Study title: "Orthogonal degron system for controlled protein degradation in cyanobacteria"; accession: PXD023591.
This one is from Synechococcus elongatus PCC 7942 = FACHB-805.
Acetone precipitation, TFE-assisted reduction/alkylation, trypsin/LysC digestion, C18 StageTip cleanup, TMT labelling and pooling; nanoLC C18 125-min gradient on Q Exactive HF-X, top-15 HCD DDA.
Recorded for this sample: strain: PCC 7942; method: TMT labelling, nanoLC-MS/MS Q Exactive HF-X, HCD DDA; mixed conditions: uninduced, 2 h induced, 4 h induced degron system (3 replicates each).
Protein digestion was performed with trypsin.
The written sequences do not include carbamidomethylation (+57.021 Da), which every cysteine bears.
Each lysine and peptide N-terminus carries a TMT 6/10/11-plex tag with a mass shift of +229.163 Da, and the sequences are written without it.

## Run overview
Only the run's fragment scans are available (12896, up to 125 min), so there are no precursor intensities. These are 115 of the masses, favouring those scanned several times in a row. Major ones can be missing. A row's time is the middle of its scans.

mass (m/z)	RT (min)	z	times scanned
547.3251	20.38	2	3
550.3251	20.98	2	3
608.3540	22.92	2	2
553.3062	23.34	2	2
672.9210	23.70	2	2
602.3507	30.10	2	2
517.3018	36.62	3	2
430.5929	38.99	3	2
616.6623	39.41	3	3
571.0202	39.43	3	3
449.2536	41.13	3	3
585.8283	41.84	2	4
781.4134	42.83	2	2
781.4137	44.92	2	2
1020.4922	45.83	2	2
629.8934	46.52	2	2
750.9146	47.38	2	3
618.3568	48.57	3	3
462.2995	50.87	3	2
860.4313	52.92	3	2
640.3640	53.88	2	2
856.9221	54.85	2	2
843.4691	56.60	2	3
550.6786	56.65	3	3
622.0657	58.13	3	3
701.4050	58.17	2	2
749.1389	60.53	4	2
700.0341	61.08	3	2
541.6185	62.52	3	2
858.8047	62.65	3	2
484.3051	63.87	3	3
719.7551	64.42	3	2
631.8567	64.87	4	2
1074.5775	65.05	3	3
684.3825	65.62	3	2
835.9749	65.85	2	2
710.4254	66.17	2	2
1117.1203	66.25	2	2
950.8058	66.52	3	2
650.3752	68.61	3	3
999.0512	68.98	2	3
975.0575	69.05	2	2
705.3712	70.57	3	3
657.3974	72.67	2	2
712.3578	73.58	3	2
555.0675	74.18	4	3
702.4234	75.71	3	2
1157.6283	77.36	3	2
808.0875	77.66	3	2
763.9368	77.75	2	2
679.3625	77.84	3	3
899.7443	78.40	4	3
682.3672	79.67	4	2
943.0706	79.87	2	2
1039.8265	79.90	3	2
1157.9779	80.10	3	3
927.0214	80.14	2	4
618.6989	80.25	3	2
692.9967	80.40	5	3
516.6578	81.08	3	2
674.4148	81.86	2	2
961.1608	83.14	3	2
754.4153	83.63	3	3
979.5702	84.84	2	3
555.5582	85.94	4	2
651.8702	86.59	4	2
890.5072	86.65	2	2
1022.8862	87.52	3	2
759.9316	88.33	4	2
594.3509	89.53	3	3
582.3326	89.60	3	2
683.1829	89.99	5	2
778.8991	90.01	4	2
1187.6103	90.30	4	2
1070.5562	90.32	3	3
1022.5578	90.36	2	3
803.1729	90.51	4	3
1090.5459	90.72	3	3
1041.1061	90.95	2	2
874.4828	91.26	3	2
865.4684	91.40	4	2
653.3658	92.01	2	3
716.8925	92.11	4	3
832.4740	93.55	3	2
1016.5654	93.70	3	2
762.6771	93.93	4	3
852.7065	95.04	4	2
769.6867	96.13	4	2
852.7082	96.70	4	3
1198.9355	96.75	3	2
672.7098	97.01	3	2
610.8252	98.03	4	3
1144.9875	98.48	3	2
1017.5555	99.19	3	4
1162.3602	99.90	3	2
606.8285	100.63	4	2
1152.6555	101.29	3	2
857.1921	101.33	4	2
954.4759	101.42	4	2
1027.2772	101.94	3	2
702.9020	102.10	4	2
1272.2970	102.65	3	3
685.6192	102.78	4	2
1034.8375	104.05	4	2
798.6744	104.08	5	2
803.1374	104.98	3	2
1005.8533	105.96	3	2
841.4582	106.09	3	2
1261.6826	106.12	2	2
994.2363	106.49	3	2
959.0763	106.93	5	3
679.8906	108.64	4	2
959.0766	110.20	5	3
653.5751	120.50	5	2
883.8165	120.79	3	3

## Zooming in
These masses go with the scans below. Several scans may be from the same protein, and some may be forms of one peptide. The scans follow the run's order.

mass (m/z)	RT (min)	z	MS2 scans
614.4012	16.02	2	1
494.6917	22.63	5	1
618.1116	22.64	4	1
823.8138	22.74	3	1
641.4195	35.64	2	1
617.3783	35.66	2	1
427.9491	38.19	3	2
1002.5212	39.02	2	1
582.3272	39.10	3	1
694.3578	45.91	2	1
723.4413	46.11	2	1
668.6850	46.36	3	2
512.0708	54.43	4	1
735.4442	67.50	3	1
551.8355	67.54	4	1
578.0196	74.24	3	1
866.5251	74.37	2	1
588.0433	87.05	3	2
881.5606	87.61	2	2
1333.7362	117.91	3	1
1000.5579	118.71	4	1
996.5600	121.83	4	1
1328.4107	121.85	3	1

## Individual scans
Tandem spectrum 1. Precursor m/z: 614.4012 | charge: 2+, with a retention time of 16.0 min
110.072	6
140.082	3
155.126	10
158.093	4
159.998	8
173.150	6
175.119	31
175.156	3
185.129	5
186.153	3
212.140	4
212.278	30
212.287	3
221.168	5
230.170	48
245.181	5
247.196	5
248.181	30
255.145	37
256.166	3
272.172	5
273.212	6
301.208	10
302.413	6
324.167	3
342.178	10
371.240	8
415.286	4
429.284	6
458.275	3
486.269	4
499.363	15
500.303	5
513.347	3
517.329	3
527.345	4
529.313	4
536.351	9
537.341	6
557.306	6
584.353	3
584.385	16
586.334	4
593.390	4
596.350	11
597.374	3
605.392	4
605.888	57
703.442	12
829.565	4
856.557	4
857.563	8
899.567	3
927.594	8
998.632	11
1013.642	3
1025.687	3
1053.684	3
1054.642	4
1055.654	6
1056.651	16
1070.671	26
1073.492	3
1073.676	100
Peak identities:
ion	m/z
y1	175.119
y3	371.240
y5	856.557
y6	927.594
b1	301.208
b3	500.303
b4	857.563
b4++	429.284
b6	1053.684
b6++	527.345
y1-NH3	158.093
a1	273.212
a4	829.565
a6	1025.687
parent-H2O++	605.392
parent-NH3++	605.888
tag ion	230.170
First choice: AAQKPVR [98%]
From: Large ribosomal subunit protein uL24 (rplX, Q31L18)

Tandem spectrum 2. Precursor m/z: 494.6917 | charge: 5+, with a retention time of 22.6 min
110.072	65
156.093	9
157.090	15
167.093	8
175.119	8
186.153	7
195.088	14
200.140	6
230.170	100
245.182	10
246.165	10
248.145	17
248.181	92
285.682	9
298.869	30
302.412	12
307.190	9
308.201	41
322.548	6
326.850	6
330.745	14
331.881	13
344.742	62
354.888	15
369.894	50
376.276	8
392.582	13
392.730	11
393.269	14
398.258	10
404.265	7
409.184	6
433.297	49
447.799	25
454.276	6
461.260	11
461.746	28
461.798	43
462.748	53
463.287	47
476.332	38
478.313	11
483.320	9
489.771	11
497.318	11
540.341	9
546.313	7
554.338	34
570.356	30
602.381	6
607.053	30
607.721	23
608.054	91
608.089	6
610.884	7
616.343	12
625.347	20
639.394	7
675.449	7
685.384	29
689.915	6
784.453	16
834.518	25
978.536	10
Peak identities:
ion	m/z
y1	376.276
y2	433.297
y3	570.356
y3++	285.682
y4	685.384
y5	784.453
y5++	392.730
y6++	461.260
y7	978.536
y7++	489.771
y7+++	326.850
y8++	546.313
y10++	625.347
b2++	344.742
b3++	393.269
b4++	461.798
b4+++	308.201
b5++	497.318
b5+++	331.881
b6++	554.338
b6+++	369.894
b7++	610.884
b8++	639.394
b9++	689.915
y10-H2O++	616.343
int(GH-CO)	167.093
int(GH)	195.088
int(GHVD)	409.184
H immonium	110.072
tag ion	230.170
First choice: TKPHANIGTIGHVDHGK [99%]
From: Elongation factor Tu (tuf, P33171)

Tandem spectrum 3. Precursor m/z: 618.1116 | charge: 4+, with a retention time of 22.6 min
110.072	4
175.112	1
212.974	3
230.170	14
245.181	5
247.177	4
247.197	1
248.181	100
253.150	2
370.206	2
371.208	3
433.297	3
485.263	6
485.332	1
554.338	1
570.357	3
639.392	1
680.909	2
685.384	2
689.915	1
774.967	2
Same neutral mass as scan 2, in a different charge state and at about the same time. Shared peaks include that scan's b6++, b8++, b9++, y2, y3 and y4.
Peak identities:
ion	m/z
y2	433.297
y3	570.357
y4	685.384
b6++	554.338
b8++	639.392
b9++	689.915
b11++	774.967
b9-H2O++	680.909
H immonium	110.072
tag ion	230.170
First choice: TKPHANIGTIGHVDHGK [90%]
From: Elongation factor Tu (tuf, P33171)

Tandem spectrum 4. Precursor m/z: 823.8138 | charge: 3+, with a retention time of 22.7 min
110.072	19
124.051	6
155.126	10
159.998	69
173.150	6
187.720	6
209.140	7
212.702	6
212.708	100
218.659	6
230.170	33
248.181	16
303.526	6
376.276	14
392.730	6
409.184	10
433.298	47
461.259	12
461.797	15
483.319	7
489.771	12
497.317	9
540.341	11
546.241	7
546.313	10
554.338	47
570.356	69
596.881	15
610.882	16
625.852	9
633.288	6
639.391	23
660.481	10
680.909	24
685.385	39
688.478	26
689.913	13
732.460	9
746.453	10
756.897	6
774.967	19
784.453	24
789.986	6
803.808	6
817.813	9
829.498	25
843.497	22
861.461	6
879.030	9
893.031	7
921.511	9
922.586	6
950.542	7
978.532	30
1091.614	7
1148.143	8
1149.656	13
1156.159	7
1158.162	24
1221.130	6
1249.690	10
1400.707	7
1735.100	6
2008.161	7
Same neutral mass as scan 3, at another charge and at about the same time. Recurring here: scan 3's b6++, b8++, b9++, b11++, y2, y3 and y4.
Peak identities:
ion	m/z
y1	376.276
y2	433.298
y3	570.356
y4	685.385
y5	784.453
y5++	392.730
y6	921.511
y6++	461.259
y7	978.532
y7++	489.771
y8	1091.614
y8++	546.313
y10	1249.690
b2	688.478
b4	922.586
b4++	461.797
b5++	497.317
b6++	554.338
b7++	610.882
b8++	639.391
b9++	689.913
b10++	746.453
b11++	774.967
b12++	843.497
b13++	893.031
b14++	950.542
b9-H2O++	680.909
a2	660.481
parent-H2O+++	817.813
int(GHVD)	409.184
H immonium	110.072
tag ion	230.170
First choice: TKPHANIGTIGHVDHGK [99%]
From: Elongation factor Tu (tuf, P33171)

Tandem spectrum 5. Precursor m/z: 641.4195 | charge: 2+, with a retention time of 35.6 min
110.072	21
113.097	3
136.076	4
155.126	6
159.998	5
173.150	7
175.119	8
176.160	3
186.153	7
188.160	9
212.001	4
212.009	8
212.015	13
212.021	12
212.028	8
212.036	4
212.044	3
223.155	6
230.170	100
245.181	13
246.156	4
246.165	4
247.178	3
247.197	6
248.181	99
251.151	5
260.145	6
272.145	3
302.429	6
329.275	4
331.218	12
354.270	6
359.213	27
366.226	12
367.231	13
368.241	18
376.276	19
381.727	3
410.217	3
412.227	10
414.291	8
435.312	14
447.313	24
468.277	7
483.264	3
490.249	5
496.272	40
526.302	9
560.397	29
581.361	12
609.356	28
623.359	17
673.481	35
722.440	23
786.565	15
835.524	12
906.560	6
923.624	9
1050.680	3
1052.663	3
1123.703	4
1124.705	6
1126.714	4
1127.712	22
Peak identities:
ion	m/z
y1	376.276
y2	447.313
y3	560.397
y4	673.481
y5	786.565
y6	923.624
b1	359.213
b2	496.272
b3	609.356
b4	722.440
b5	835.524
b6	906.560
a1	331.218
a2	468.277
a3	581.361
H immonium	110.072
tag ion	230.170
First choice: EHILLAK [99%]
From: Elongation factor Tu (tuf, P33171)

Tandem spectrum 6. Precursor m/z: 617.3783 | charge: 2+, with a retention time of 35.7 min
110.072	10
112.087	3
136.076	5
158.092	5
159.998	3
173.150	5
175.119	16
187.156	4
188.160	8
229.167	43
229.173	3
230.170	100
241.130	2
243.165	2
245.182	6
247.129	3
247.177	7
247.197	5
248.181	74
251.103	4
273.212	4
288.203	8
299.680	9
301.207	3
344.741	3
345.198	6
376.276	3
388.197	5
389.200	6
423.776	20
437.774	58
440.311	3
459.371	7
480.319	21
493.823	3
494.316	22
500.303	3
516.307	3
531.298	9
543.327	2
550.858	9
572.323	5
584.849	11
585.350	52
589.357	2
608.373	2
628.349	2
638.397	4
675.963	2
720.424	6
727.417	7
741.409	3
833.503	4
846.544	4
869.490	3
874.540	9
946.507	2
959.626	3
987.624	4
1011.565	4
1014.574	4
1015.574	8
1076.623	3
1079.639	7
Peak identities:
ion	m/z
y2	247.129
b4	874.540
b4++	437.774
b5	987.624
b5++	494.316
b6++	550.858
a4	846.544
a5	959.626
parent-H2O++	608.373
tag ion	230.170
First choice: KTGEIID [80%] / other [20%]
From: Large ribosomal subunit protein uL24 (rplX, Q31L18), if the peptide is right

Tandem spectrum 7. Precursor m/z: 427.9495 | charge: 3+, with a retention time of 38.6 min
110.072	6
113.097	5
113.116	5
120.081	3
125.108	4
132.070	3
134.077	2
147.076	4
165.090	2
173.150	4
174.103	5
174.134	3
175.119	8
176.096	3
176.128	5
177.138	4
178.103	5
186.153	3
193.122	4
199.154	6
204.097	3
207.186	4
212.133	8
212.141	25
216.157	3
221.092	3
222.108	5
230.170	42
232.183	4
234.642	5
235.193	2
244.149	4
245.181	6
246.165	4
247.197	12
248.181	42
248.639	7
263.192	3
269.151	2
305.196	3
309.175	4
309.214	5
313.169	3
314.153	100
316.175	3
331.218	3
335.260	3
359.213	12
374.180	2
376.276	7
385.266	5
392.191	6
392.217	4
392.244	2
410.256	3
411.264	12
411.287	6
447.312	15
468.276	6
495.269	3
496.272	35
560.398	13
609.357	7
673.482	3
Same neutral mass as scan 5, at another charge, but 3 min later. Shared peaks include that scan's b1, b2, b3, y1, y2, y3 and y4.
Peak identities:
ion	m/z
y1	376.276
y2	447.312
y3	560.398
y4	673.482
b1	359.213
b2	496.272
b2++	248.639
b3	609.357
a1	331.218
a2	468.276
H immonium	110.072
tag ion	230.170
First choice: EHILLAK [99%]
From: Elongation factor Tu (tuf, P33171)

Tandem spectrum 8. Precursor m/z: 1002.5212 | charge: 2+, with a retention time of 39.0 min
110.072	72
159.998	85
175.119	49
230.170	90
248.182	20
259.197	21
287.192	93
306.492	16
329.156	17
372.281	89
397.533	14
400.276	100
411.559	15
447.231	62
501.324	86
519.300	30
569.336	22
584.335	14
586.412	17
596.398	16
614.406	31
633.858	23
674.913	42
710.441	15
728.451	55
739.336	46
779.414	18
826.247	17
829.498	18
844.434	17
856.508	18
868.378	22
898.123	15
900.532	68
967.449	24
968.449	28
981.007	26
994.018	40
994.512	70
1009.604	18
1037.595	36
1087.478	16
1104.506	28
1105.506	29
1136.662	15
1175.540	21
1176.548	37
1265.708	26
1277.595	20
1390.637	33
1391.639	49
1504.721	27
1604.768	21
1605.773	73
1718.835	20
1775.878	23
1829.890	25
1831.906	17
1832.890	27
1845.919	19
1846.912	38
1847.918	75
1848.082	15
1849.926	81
Peak identities:
ion	m/z
y1	175.119
y4	447.231
y6	739.336
y7	868.378
y8	967.449
y9	1104.506
y10	1175.540
y12	1390.637
y14	1604.768
b1	287.192
b2	400.276
b3	501.324
b4	614.406
b5	728.451
b6	829.498
b7	900.532
b8	1037.595
b8++	519.300
b9	1136.662
b10	1265.708
b12++	779.414
y3-NH3	329.156
y9-NH3	1087.478
b4-H2O	596.398
b5-H2O	710.441
a1	259.197
a2	372.281
a4	586.412
a8	1009.604
H immonium	110.072
tag ion	230.170
y8 13C	968.449
y9 13C	1105.506
y12 13C	1391.639
First choice: GITINTAHVEYETGNR [99%]
From: Elongation factor Tu (tuf, P33171)

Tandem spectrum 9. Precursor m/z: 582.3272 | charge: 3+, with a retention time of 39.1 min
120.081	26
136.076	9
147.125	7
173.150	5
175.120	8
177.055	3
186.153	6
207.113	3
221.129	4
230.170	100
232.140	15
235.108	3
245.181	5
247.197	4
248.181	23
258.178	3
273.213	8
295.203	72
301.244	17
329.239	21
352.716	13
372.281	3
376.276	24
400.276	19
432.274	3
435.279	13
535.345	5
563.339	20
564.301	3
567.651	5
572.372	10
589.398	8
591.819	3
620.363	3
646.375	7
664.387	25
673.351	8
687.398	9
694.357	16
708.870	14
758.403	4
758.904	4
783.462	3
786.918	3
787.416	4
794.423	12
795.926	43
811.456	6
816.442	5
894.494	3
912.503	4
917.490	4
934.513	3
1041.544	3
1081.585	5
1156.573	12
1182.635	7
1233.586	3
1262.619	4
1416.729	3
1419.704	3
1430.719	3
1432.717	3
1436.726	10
Peak identities:
ion	m/z
y1	376.276
y3	589.398
y3++	295.203
y4++	352.716
y6	934.513
y7	1081.585
y8	1182.635
y8++	591.819
y9++	673.351
y10	1416.729
y10++	708.870
b1	329.239
b2	400.276
b3	563.339
b4	664.387
b5	811.456
b6	912.503
b7	1041.544
b8	1156.573
y2-NH3++	258.178
y3-NH3	572.372
y4-NH3	687.398
y5-NH3	816.442
y6-NH3	917.490
b4-H2O	646.375
b6-H2O	894.494
a1	301.244
a2	372.281
a3	535.345
a5	783.462
int(AY-CO)	207.113
int(AY)	235.108
F immonium	120.081
Y immonium	136.076
tag ion	230.170
First choice: VAYTFTEDGRK [99%]
From: Large ribosomal subunit protein uL24 (rplX, Q31L18)

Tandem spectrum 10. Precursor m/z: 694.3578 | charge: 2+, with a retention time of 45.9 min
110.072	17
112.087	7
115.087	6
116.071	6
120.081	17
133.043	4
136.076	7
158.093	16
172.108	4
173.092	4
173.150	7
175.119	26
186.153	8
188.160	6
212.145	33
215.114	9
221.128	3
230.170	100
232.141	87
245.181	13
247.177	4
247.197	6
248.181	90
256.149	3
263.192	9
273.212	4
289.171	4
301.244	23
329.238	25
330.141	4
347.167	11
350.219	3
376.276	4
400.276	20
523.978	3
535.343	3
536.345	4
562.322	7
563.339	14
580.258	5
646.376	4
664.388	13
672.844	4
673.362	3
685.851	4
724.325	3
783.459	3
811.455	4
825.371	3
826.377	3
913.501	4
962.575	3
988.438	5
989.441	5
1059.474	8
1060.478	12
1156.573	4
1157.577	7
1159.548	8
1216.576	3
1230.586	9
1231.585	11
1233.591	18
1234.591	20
Against scan 9, the neutral mass is about 357.26 Da lighter. Recurring here: that scan's b1, b2, b3, b4, b5 and b8. Moved by the same mass: scan 9's y3 to 232.141 (y2 here), y7 to 724.325 (y6 here), y8 to 825.371 (y7 here), y10 to 1059.474 (y9 here).
Peak identities:
ion	m/z
y1	175.119
y2	232.141
y3	347.167
y6	724.325
y7	825.371
y8	988.438
y9	1059.474
b1	329.238
b2	400.276
b3	563.339
b4	664.388
b5	811.455
b8	1156.573
y1-NH3	158.093
y2-NH3	215.114
y3-NH3	330.141
b4-H2O	646.376
a1	301.244
a3	535.343
a5	783.459
R-NH3 immonium	112.087
F immonium	120.081
Y immonium	136.076
tag ion	230.170
y8 13C	989.441
First choice: VAYTFTEDGR [99%]
From: Large ribosomal subunit protein uL24 (rplX, Q31L18)

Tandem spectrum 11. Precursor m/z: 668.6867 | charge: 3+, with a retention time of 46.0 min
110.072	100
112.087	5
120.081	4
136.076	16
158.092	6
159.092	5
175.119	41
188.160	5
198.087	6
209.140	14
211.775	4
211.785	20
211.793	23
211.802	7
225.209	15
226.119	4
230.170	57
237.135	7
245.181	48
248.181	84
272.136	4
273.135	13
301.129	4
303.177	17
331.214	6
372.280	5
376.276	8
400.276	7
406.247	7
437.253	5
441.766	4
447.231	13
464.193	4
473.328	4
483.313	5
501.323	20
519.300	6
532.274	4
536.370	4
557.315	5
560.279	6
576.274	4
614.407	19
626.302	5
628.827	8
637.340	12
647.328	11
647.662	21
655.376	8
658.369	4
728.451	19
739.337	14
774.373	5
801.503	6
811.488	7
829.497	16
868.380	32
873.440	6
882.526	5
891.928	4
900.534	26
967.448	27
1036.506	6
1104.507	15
The same neutral mass as scan 8, at another charge, but 7 min later. Recurring here: scan 8's b7, b8++, y1, y4, y6, y7, y8 and y9.
Peak identities:
ion	m/z
y1	175.119
y4	447.231
y5	576.274
y6	739.337
y7	868.380
y8	967.448
y9	1104.507
b2	400.276
b3	501.323
b4	614.407
b5	728.451
b6	829.497
b7	900.534
b8++	519.300
y1-NH3	158.092
y2-NH3	272.136
b3-H2O	483.313
b6-H2O	811.488
b7-H2O	882.526
a2	372.280
a3	473.328
a6	801.503
int(HV-CO)	209.140
int(HV)	237.135
H immonium	110.072
R-NH3 immonium	112.087
Y immonium	136.076
tag ion	230.170
First choice: GITINTAHVEYETGNR [99%]
From: Elongation factor Tu (tuf, P33171)

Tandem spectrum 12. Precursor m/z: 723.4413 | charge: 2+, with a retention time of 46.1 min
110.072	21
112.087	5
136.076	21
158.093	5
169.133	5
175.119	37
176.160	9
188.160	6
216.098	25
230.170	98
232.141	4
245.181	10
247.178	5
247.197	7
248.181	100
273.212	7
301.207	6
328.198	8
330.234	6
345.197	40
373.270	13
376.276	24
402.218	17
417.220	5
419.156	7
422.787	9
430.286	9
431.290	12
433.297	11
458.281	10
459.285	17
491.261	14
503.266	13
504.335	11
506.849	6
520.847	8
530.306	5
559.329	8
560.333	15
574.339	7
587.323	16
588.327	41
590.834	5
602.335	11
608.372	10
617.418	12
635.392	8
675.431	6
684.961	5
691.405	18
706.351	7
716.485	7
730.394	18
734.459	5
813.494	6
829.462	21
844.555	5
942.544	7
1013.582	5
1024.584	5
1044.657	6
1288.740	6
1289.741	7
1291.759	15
Peak identities:
ion	m/z
y1	376.276
y2	433.297
y3	504.335
y4	617.418
y5	716.485
y8	1044.657
b2	402.218
b3	503.266
b4	602.335
b5	730.394
b6	829.462
b7	942.544
b8	1013.582
a4	574.339
tag ion	230.170
First choice: GDTVQVIAGK [99%]
From: Large ribosomal subunit protein uL24 (rplX, Q31L18)

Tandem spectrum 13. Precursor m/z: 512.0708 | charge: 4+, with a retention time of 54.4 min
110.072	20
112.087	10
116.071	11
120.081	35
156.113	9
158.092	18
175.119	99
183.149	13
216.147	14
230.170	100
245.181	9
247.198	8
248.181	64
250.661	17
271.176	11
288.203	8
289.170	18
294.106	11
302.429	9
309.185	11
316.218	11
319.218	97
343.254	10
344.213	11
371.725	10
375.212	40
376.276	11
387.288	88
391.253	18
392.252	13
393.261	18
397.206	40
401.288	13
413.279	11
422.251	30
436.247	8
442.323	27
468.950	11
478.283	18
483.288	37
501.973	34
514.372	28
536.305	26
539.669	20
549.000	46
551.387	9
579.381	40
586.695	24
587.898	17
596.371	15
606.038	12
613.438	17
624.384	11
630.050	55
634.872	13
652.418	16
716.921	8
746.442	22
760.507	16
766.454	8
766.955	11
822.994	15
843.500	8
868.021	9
Peak identities:
ion	m/z
y1	175.119
y2	288.203
y3	401.288
y4	514.372
y5	613.438
y6	760.507
y8++	587.898
y9++	652.418
b1	344.213
b2++	250.661
b4++	371.725
b5++	436.247
b8++	716.921
b8+++	478.283
b9++	766.454
b10++	822.994
b10+++	549.000
b11+++	586.695
b12+++	624.384
y1-NH3	158.092
y2-NH3	271.176
y8-NH3++	579.381
b2-NH3	483.288
b3-NH3	596.371
b7-NH3++	634.872
a1	316.218
R-NH3 immonium	112.087
F immonium	120.081
tag ion	230.170
b9++ 13C	766.955
First choice: NRLEEGKFVLILR [99%]
From: Slr0613 protein (Synpcc7942_1502, Q31N37)

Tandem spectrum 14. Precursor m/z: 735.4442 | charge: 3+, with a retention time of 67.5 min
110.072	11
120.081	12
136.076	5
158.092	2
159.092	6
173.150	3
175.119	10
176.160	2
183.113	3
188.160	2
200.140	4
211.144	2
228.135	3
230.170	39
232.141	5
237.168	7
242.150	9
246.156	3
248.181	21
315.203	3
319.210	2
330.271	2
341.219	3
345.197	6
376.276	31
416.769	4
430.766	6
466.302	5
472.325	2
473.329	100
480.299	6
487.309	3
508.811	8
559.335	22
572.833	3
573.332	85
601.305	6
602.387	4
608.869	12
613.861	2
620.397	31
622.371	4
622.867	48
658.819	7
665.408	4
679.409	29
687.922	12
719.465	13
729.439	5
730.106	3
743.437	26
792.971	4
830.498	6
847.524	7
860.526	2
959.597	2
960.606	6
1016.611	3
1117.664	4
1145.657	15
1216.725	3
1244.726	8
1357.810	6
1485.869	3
Peak identities:
ion	m/z
y1	376.276
y2	473.329
y2++	237.168
y3	620.397
y4	719.465
y5	847.524
y6	960.606
b1	345.197
b4	860.526
b4++	430.766
b5	959.597
b5++	480.299
b6	1016.611
b6++	508.811
b7	1145.657
b7++	573.332
b8	1244.726
b8++	622.867
b9	1357.810
b9++	679.409
b10	1485.869
b10++	743.437
b11++	792.971
y3-H2O	602.387
y5-NH3	830.498
b8-H2O++	613.861
a7	1117.664
a8	1216.725
parent-H2O+++	729.439
int(QV-CO)	200.140
int(QV)	228.135
int(LQ)	242.150
int(VLQ)	341.219
F immonium	120.081
tag ion	230.170
First choice: DKGTVGEVLQVFPK [99%]
From: Large ribosomal subunit protein uL24 (rplX, Q31L18)

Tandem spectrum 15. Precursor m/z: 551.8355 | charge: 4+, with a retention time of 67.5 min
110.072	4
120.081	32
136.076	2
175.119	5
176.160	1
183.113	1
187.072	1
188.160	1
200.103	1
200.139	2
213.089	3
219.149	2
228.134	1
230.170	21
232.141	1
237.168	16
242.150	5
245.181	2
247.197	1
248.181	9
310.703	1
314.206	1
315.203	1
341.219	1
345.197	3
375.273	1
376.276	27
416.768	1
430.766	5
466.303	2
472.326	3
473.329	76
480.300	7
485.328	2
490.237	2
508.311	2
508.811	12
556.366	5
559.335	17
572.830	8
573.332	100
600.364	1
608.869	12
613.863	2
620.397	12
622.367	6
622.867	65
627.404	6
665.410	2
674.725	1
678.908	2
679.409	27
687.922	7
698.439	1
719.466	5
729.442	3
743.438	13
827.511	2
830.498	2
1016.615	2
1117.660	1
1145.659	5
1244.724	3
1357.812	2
The same neutral mass as scan 14, at another charge and at about the same time. Recurring here: that scan's b9, b9++, b10++, y1, y2, y2++, y3 and y4.
Peak identities:
ion	m/z
y1	376.276
y2	473.329
y2++	237.168
y3	620.397
y3++	310.703
y4	719.466
b1	345.197
b4++	430.766
b5++	480.300
b6	1016.615
b6++	508.811
b7	1145.659
b7++	573.332
b8	1244.724
b8++	622.867
b9	1357.812
b9++	679.409
b10++	743.438
y5-NH3	830.498
b8-H2O++	613.863
a7	1117.660
int(GE)	187.072
int(QV-CO)	200.139
int(QV)	228.134
int(LQ)	242.150
int(VLQ)	341.219
F immonium	120.081
tag ion	230.170
First choice: DKGTVGEVLQVFPK [99%]
From: Large ribosomal subunit protein uL24 (rplX, Q31L18)

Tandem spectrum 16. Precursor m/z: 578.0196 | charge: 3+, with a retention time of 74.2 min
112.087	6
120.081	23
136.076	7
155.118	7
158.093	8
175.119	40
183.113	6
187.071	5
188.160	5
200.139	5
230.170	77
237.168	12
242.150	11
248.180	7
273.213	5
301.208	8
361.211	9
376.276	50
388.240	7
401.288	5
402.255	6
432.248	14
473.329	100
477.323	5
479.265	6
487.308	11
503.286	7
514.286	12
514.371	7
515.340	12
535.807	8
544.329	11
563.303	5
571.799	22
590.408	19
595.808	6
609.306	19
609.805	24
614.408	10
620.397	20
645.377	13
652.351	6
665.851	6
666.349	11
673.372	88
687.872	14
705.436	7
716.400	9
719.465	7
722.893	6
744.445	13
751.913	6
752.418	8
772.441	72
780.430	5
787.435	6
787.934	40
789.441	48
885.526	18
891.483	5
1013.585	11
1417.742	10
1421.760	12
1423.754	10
Compared with scan 14, the neutral mass is about 472.27 Da lighter. The peaks in common include that scan's y1, y2, y2++, y3 and y4. Shifted by that mass: that scan's b6 to 544.329 (b4 here), b7 to 673.372 (b5 here), b8 to 772.441 (b6 here), b9 to 885.526 (b7 here), b10 to 1013.585 (b8 here).
Peak identities:
ion	m/z
y1	376.276
y2	473.329
y2++	237.168
y3	620.397
y4	719.465
b2	388.240
b3	487.308
b4	544.329
b5	673.372
b6	772.441
b7	885.526
b8	1013.585
a5	645.377
a6	744.445
int(GE)	187.071
int(LQ)	242.150
F immonium	120.081
tag ion	230.170
First choice: GTVGEVLQVFPK [99%]
From: Large ribosomal subunit protein uL24 (rplX, Q31L18)

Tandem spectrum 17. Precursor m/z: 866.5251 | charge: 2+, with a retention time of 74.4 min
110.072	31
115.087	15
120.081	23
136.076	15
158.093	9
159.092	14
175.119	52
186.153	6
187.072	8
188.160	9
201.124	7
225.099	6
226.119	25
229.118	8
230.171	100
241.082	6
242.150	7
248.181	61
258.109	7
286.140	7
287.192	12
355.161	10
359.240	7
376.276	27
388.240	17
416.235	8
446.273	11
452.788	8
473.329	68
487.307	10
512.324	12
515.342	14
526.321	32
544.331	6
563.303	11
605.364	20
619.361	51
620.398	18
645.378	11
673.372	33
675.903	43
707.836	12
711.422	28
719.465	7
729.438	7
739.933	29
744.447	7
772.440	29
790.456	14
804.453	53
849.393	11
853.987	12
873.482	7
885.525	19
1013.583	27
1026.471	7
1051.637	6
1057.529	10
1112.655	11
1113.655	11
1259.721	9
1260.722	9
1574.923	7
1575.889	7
Same neutral mass as scan 16, in a different charge state and at about the same time. The peaks in common include that scan's b5, b6, b7, b8, y1, y2, y3 and y4.
Peak identities:
ion	m/z
y1	376.276
y2	473.329
y3	620.398
y4	719.465
b1	287.192
b2	388.240
b3	487.307
b4	544.331
b5	673.372
b6	772.440
b7	885.525
b8	1013.583
b9	1112.655
b10	1259.721
b4-H2O	526.321
a5	645.378
a6	744.447
int(VGE)	286.140
F immonium	120.081
tag ion	230.171
b9 13C	1113.655
b10 13C	1260.722
First choice: GTVGEVLQVFPK [99%]
From: Large ribosomal subunit protein uL24 (rplX, Q31L18)

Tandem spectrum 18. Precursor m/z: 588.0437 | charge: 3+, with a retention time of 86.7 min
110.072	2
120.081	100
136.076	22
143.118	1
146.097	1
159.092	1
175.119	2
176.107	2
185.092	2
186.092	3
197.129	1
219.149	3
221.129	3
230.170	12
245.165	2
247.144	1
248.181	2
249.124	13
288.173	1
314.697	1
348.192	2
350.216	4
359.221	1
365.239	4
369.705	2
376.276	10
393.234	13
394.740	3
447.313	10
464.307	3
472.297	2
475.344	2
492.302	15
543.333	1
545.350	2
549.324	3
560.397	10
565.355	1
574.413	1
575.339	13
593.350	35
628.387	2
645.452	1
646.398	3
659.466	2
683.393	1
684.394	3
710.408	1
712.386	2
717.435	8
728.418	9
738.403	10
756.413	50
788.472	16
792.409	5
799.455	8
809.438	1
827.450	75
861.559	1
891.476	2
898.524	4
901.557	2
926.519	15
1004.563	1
Peak identities:
ion	m/z
y1	376.276
y2	447.313
y3	560.397
y4	659.466
y6	861.559
b3	545.350
b4	646.398
b5	717.435
b6	788.472
b7	901.557
b4-H2O	628.387
tag ion	230.170
First choice: TTLTAAITTVLAK [90%]
From: Elongation factor Tu (tuf, P33171)

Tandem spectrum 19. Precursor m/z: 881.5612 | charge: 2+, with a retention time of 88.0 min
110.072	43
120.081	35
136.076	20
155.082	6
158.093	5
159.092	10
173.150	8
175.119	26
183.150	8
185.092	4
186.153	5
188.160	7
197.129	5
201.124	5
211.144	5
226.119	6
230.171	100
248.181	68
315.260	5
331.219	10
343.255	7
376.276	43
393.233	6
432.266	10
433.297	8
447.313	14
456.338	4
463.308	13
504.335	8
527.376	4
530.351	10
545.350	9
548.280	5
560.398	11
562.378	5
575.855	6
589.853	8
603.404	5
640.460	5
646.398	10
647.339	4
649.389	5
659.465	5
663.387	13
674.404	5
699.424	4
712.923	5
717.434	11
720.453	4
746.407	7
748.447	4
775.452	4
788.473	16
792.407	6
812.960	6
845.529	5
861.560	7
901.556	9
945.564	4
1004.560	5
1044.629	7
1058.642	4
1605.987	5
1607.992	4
The same neutral mass as scan 18, in a different charge state. Shared peaks include that scan's b5, b6, b7, y1, y2, y3, y4 and y6.
Peak identities:
ion	m/z
y1	376.276
y2	447.313
y3	560.398
y4	659.465
y6	861.560
b1	331.219
b2	432.266
b3	545.350
b4	646.398
b5	717.434
b6	788.473
b7	901.556
b5-H2O	699.424
tag ion	230.171
First choice: TTLTAAITTVLAK [99%]
From: Elongation factor Tu (tuf, P33171)

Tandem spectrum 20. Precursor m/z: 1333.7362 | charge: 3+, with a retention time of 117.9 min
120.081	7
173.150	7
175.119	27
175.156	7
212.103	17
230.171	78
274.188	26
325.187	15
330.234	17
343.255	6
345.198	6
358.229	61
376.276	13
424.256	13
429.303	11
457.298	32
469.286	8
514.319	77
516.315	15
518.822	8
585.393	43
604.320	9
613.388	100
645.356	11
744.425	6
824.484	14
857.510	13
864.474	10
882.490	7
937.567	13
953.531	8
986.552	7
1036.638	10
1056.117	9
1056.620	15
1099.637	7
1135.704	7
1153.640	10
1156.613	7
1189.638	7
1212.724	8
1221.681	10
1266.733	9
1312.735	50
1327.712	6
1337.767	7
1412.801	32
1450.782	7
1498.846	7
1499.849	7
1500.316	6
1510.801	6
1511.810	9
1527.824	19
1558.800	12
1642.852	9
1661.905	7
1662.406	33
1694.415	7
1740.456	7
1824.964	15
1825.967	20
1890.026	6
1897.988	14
Peak identities:
ion	m/z
y1	175.119
y2	274.188
y4	516.315
y5	645.356
y6	744.425
y7	857.510
y8	986.552
y9	1099.637
y10	1212.724
y12	1412.801
y13	1527.824
y14	1642.852
b1	358.229
b2	457.298
b3	514.319
b4	613.388
b6	824.484
b7	937.567
b8	1036.638
b9	1135.704
b15++	1056.117
b22++	1450.782
y13-NH3	1510.801
y16-CH4SO	1824.964
a1	330.234
a2	429.303
a4	585.393
int(PN)	212.103
int(PNI)	325.187
int(VPNI)	424.256
F immonium	120.081
tag ion	230.171
b15++ 13C	1056.620
y13-NH3 13C	1511.810
y16-CH4SO 13C	1825.967
First choice: QVGVPNIVVFLNKEDM[Oxidation]VDDAELLELVELEVR [99%]
From: Elongation factor Tu (tuf, P33171)

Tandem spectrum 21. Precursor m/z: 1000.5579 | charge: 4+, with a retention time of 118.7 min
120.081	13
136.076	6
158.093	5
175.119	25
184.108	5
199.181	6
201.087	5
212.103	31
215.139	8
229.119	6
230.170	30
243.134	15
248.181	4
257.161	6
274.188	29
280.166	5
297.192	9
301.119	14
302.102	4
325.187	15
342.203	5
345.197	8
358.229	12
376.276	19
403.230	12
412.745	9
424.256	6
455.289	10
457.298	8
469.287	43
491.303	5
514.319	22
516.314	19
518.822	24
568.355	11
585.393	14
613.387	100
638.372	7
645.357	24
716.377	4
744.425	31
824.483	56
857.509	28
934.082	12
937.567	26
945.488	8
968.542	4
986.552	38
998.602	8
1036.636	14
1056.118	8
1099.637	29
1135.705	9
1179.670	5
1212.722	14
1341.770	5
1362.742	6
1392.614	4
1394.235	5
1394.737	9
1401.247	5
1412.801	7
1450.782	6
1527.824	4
The same neutral mass as scan 20, at another charge. Shared peaks include that scan's y5, y6, y7, y8, y9, y10, y12 and y13.
Peak identities:
ion	m/z
y1	175.119
y2	274.188
y3	403.230
y4	516.314
y5	645.357
y6	744.425
y7	857.509
y8	986.552
y9	1099.637
y10	1212.722
y11	1341.770
y12	1412.801
y13	1527.824
b1	358.229
b2	457.298
b3	514.319
b4	613.387
b6	824.483
b7	937.567
b8	1036.636
b9	1135.705
b13++	934.082
b14++	998.602
b15++	1056.118
b21++	1394.235
b22++	1450.782
y1-NH3	158.093
y2-NH3	257.161
y8-H2O	968.542
a4	585.393
int(PN-CO)	184.108
int(AE)	201.087
int(PN)	212.103
int(EL-CO)	215.139
int(VE)	229.119
int(EL)	243.134
int(PNI)	325.187
int(ELV)	342.203
int(VPNI)	424.256
int(LELV)	455.289
int(NKED)	716.377
F immonium	120.081
tag ion	230.170
b21++ 13C	1394.737
First choice: QVGVPNIVVFLNKEDM[Oxidation]VDDAELLELVELEVR [99%]
From: Elongation factor Tu (tuf, P33171)

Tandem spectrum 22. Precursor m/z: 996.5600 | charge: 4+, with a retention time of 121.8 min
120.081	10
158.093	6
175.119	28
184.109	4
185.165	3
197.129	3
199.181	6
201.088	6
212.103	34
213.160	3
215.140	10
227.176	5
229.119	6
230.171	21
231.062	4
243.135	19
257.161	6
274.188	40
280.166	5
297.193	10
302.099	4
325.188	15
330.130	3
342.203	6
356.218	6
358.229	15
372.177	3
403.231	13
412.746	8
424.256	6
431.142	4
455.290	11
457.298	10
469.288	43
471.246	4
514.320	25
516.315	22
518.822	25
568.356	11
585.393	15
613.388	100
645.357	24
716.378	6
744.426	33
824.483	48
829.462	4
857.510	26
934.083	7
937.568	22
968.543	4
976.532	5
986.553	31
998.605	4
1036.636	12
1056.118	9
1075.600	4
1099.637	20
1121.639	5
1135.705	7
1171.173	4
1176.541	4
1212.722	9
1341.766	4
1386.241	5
Compared with scan 20, this peptide measures about 15.98 Da lighter. The peaks in common include scan 20's y2, y4, y5, y6, y7, y8, y9 and y10.
Peak identities:
ion	m/z
y1	175.119
y2	274.188
y3	403.231
y4	516.315
y5	645.357
y6	744.426
y7	857.510
y8	986.553
y9	1099.637
y10	1212.722
y11	1341.766
b1	358.229
b2	457.298
b3	514.320
b4	613.388
b6	824.483
b7	937.568
b8	1036.636
b9	1135.705
b13++	934.083
b14++	998.605
b15++	1056.118
b16++	1121.639
b17++	1171.173
b21++	1386.241
y1-NH3	158.093
y2-NH3	257.161
y8-H2O	968.543
a4	585.393
int(PN-CO)	184.109
int(IV-CO)	185.165
int(VP)	197.129
int(LL-CO)	199.181
int(AE)	201.088
int(PN)	212.103
int(IV)	213.160
int(EL-CO)	215.140
int(LL)	227.176
int(VE)	229.119
int(DD)	231.062
int(EL)	243.135
int(DDA)	302.099
int(PNI)	325.188
int(VDD)	330.130
int(ELV)	342.203
int(ELL)	356.218
int(ELE)	372.177
int(VPNI)	424.256
int(DDAE)	431.142
int(LELV)	455.290
int(ELVE)	471.246
int(NKED)	716.378
F immonium	120.081
tag ion	230.171
First choice: QVGVPNIVVFLNKEDMVDDAELLELVELEVR [90%]
From: Elongation factor Tu (tuf, P33171)

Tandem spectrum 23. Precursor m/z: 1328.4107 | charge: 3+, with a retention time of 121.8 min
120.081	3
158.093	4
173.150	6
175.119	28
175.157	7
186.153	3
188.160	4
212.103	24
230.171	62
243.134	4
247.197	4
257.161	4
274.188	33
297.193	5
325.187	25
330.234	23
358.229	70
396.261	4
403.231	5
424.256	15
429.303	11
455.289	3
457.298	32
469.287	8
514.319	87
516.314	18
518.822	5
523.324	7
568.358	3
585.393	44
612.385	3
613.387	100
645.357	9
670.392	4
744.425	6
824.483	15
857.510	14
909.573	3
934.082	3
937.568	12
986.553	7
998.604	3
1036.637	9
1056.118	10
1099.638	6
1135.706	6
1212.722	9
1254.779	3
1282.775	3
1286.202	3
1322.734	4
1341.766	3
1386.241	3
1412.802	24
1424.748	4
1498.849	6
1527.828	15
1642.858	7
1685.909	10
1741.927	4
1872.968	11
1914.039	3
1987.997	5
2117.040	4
Same neutral mass as scan 22, in a different charge state and at about the same time. Recurring here: scan 22's y4, y5, y6, y7, y8, y9, y10 and y11.
Peak identities:
ion	m/z
y1	175.119
y2	274.188
y3	403.231
y4	516.314
y5	645.357
y6	744.425
y7	857.510
y8	986.553
y9	1099.638
y10	1212.722
y11	1341.766
y12	1412.802
y13	1527.828
y14	1642.858
y15	1741.927
y16	1872.968
y17	1987.997
y18	2117.040
y22++	1424.748
y27++	1685.909
b1	358.229
b2	457.298
b3	514.319
b4	613.387
b6	824.483
b7	937.568
b8	1036.637
b9	1135.706
b10	1282.775
b13++	934.082
b14++	998.604
b15++	1056.118
b19++	1286.202
b21++	1386.241
y1-NH3	158.093
y2-NH3	257.161
a1	330.234
a2	429.303
a4	585.393
a7	909.573
a10	1254.779
parent-NH3+++	1322.734
int(PN)	212.103
int(EL)	243.134
int(PNI)	325.187
int(VPNI)	424.256
int(LELV)	455.289
int(PNIVV)	523.324
int(PNIVVF)	670.392
F immonium	120.081
tag ion	230.171
First choice: QVGVPNIVVFLNKEDMVDDAELLELVELEVR [90%]
From: Elongation factor Tu (tuf, P33171)

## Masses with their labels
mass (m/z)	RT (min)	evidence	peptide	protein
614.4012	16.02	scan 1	AAQKPVR	rplX
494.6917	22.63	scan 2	TKPHANIGTIGHVDHGK	tuf
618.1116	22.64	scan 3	TKPHANIGTIGHVDHGK	tuf
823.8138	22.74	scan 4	TKPHANIGTIGHVDHGK	tuf
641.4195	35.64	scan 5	EHILLAK	tuf
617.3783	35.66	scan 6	KTGEIID (uncertain)	rplX, if the peptide is right
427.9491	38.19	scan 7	EHILLAK	tuf
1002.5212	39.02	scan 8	GITINTAHVEYETGNR	tuf
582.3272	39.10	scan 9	VAYTFTEDGRK	rplX
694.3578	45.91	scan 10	VAYTFTEDGR	rplX
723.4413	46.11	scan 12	GDTVQVIAGK	rplX
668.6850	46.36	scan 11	GITINTAHVEYETGNR	tuf
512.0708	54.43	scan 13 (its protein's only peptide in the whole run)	NRLEEGKFVLILR	Slr0613 protein (Q31N37) (rests on one peptide)
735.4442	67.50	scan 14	DKGTVGEVLQVFPK	rplX
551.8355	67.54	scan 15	DKGTVGEVLQVFPK	rplX
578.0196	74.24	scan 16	GTVGEVLQVFPK	rplX
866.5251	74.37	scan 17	GTVGEVLQVFPK	rplX
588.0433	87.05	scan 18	TTLTAAITTVLAK	tuf
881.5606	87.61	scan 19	TTLTAAITTVLAK	tuf
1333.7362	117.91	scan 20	QVGVPNIVVFLNKEDM[Oxidation]VDDAELLELVELEVR	tuf
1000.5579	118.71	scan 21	QVGVPNIVVFLNKEDM[Oxidation]VDDAELLELVELEVR	tuf
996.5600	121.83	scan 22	QVGVPNIVVFLNKEDMVDDAELLELVELEVR	tuf
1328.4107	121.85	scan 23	QVGVPNIVVFLNKEDMVDDAELLELVELEVR	tuf

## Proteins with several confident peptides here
- Scans 1, 9, 10, 12, 14, 15, 16 and 17: 6 peptides of Large ribosomal subunit protein uL24 (rplX, Q31L18). These scans cover residues 2-8, 16-39 and 91-101 of its 113 residues. Scan 6 may belong here too.
- Scans 2, 3, 4, 5, 7, 8, 11, 18, 19, 20, 21, 22 and 23: 5 peptides of Elongation factor Tu (tuf, P33171). These scans cover residues 9-38, 60-75 and 118-155 of its 409 residues.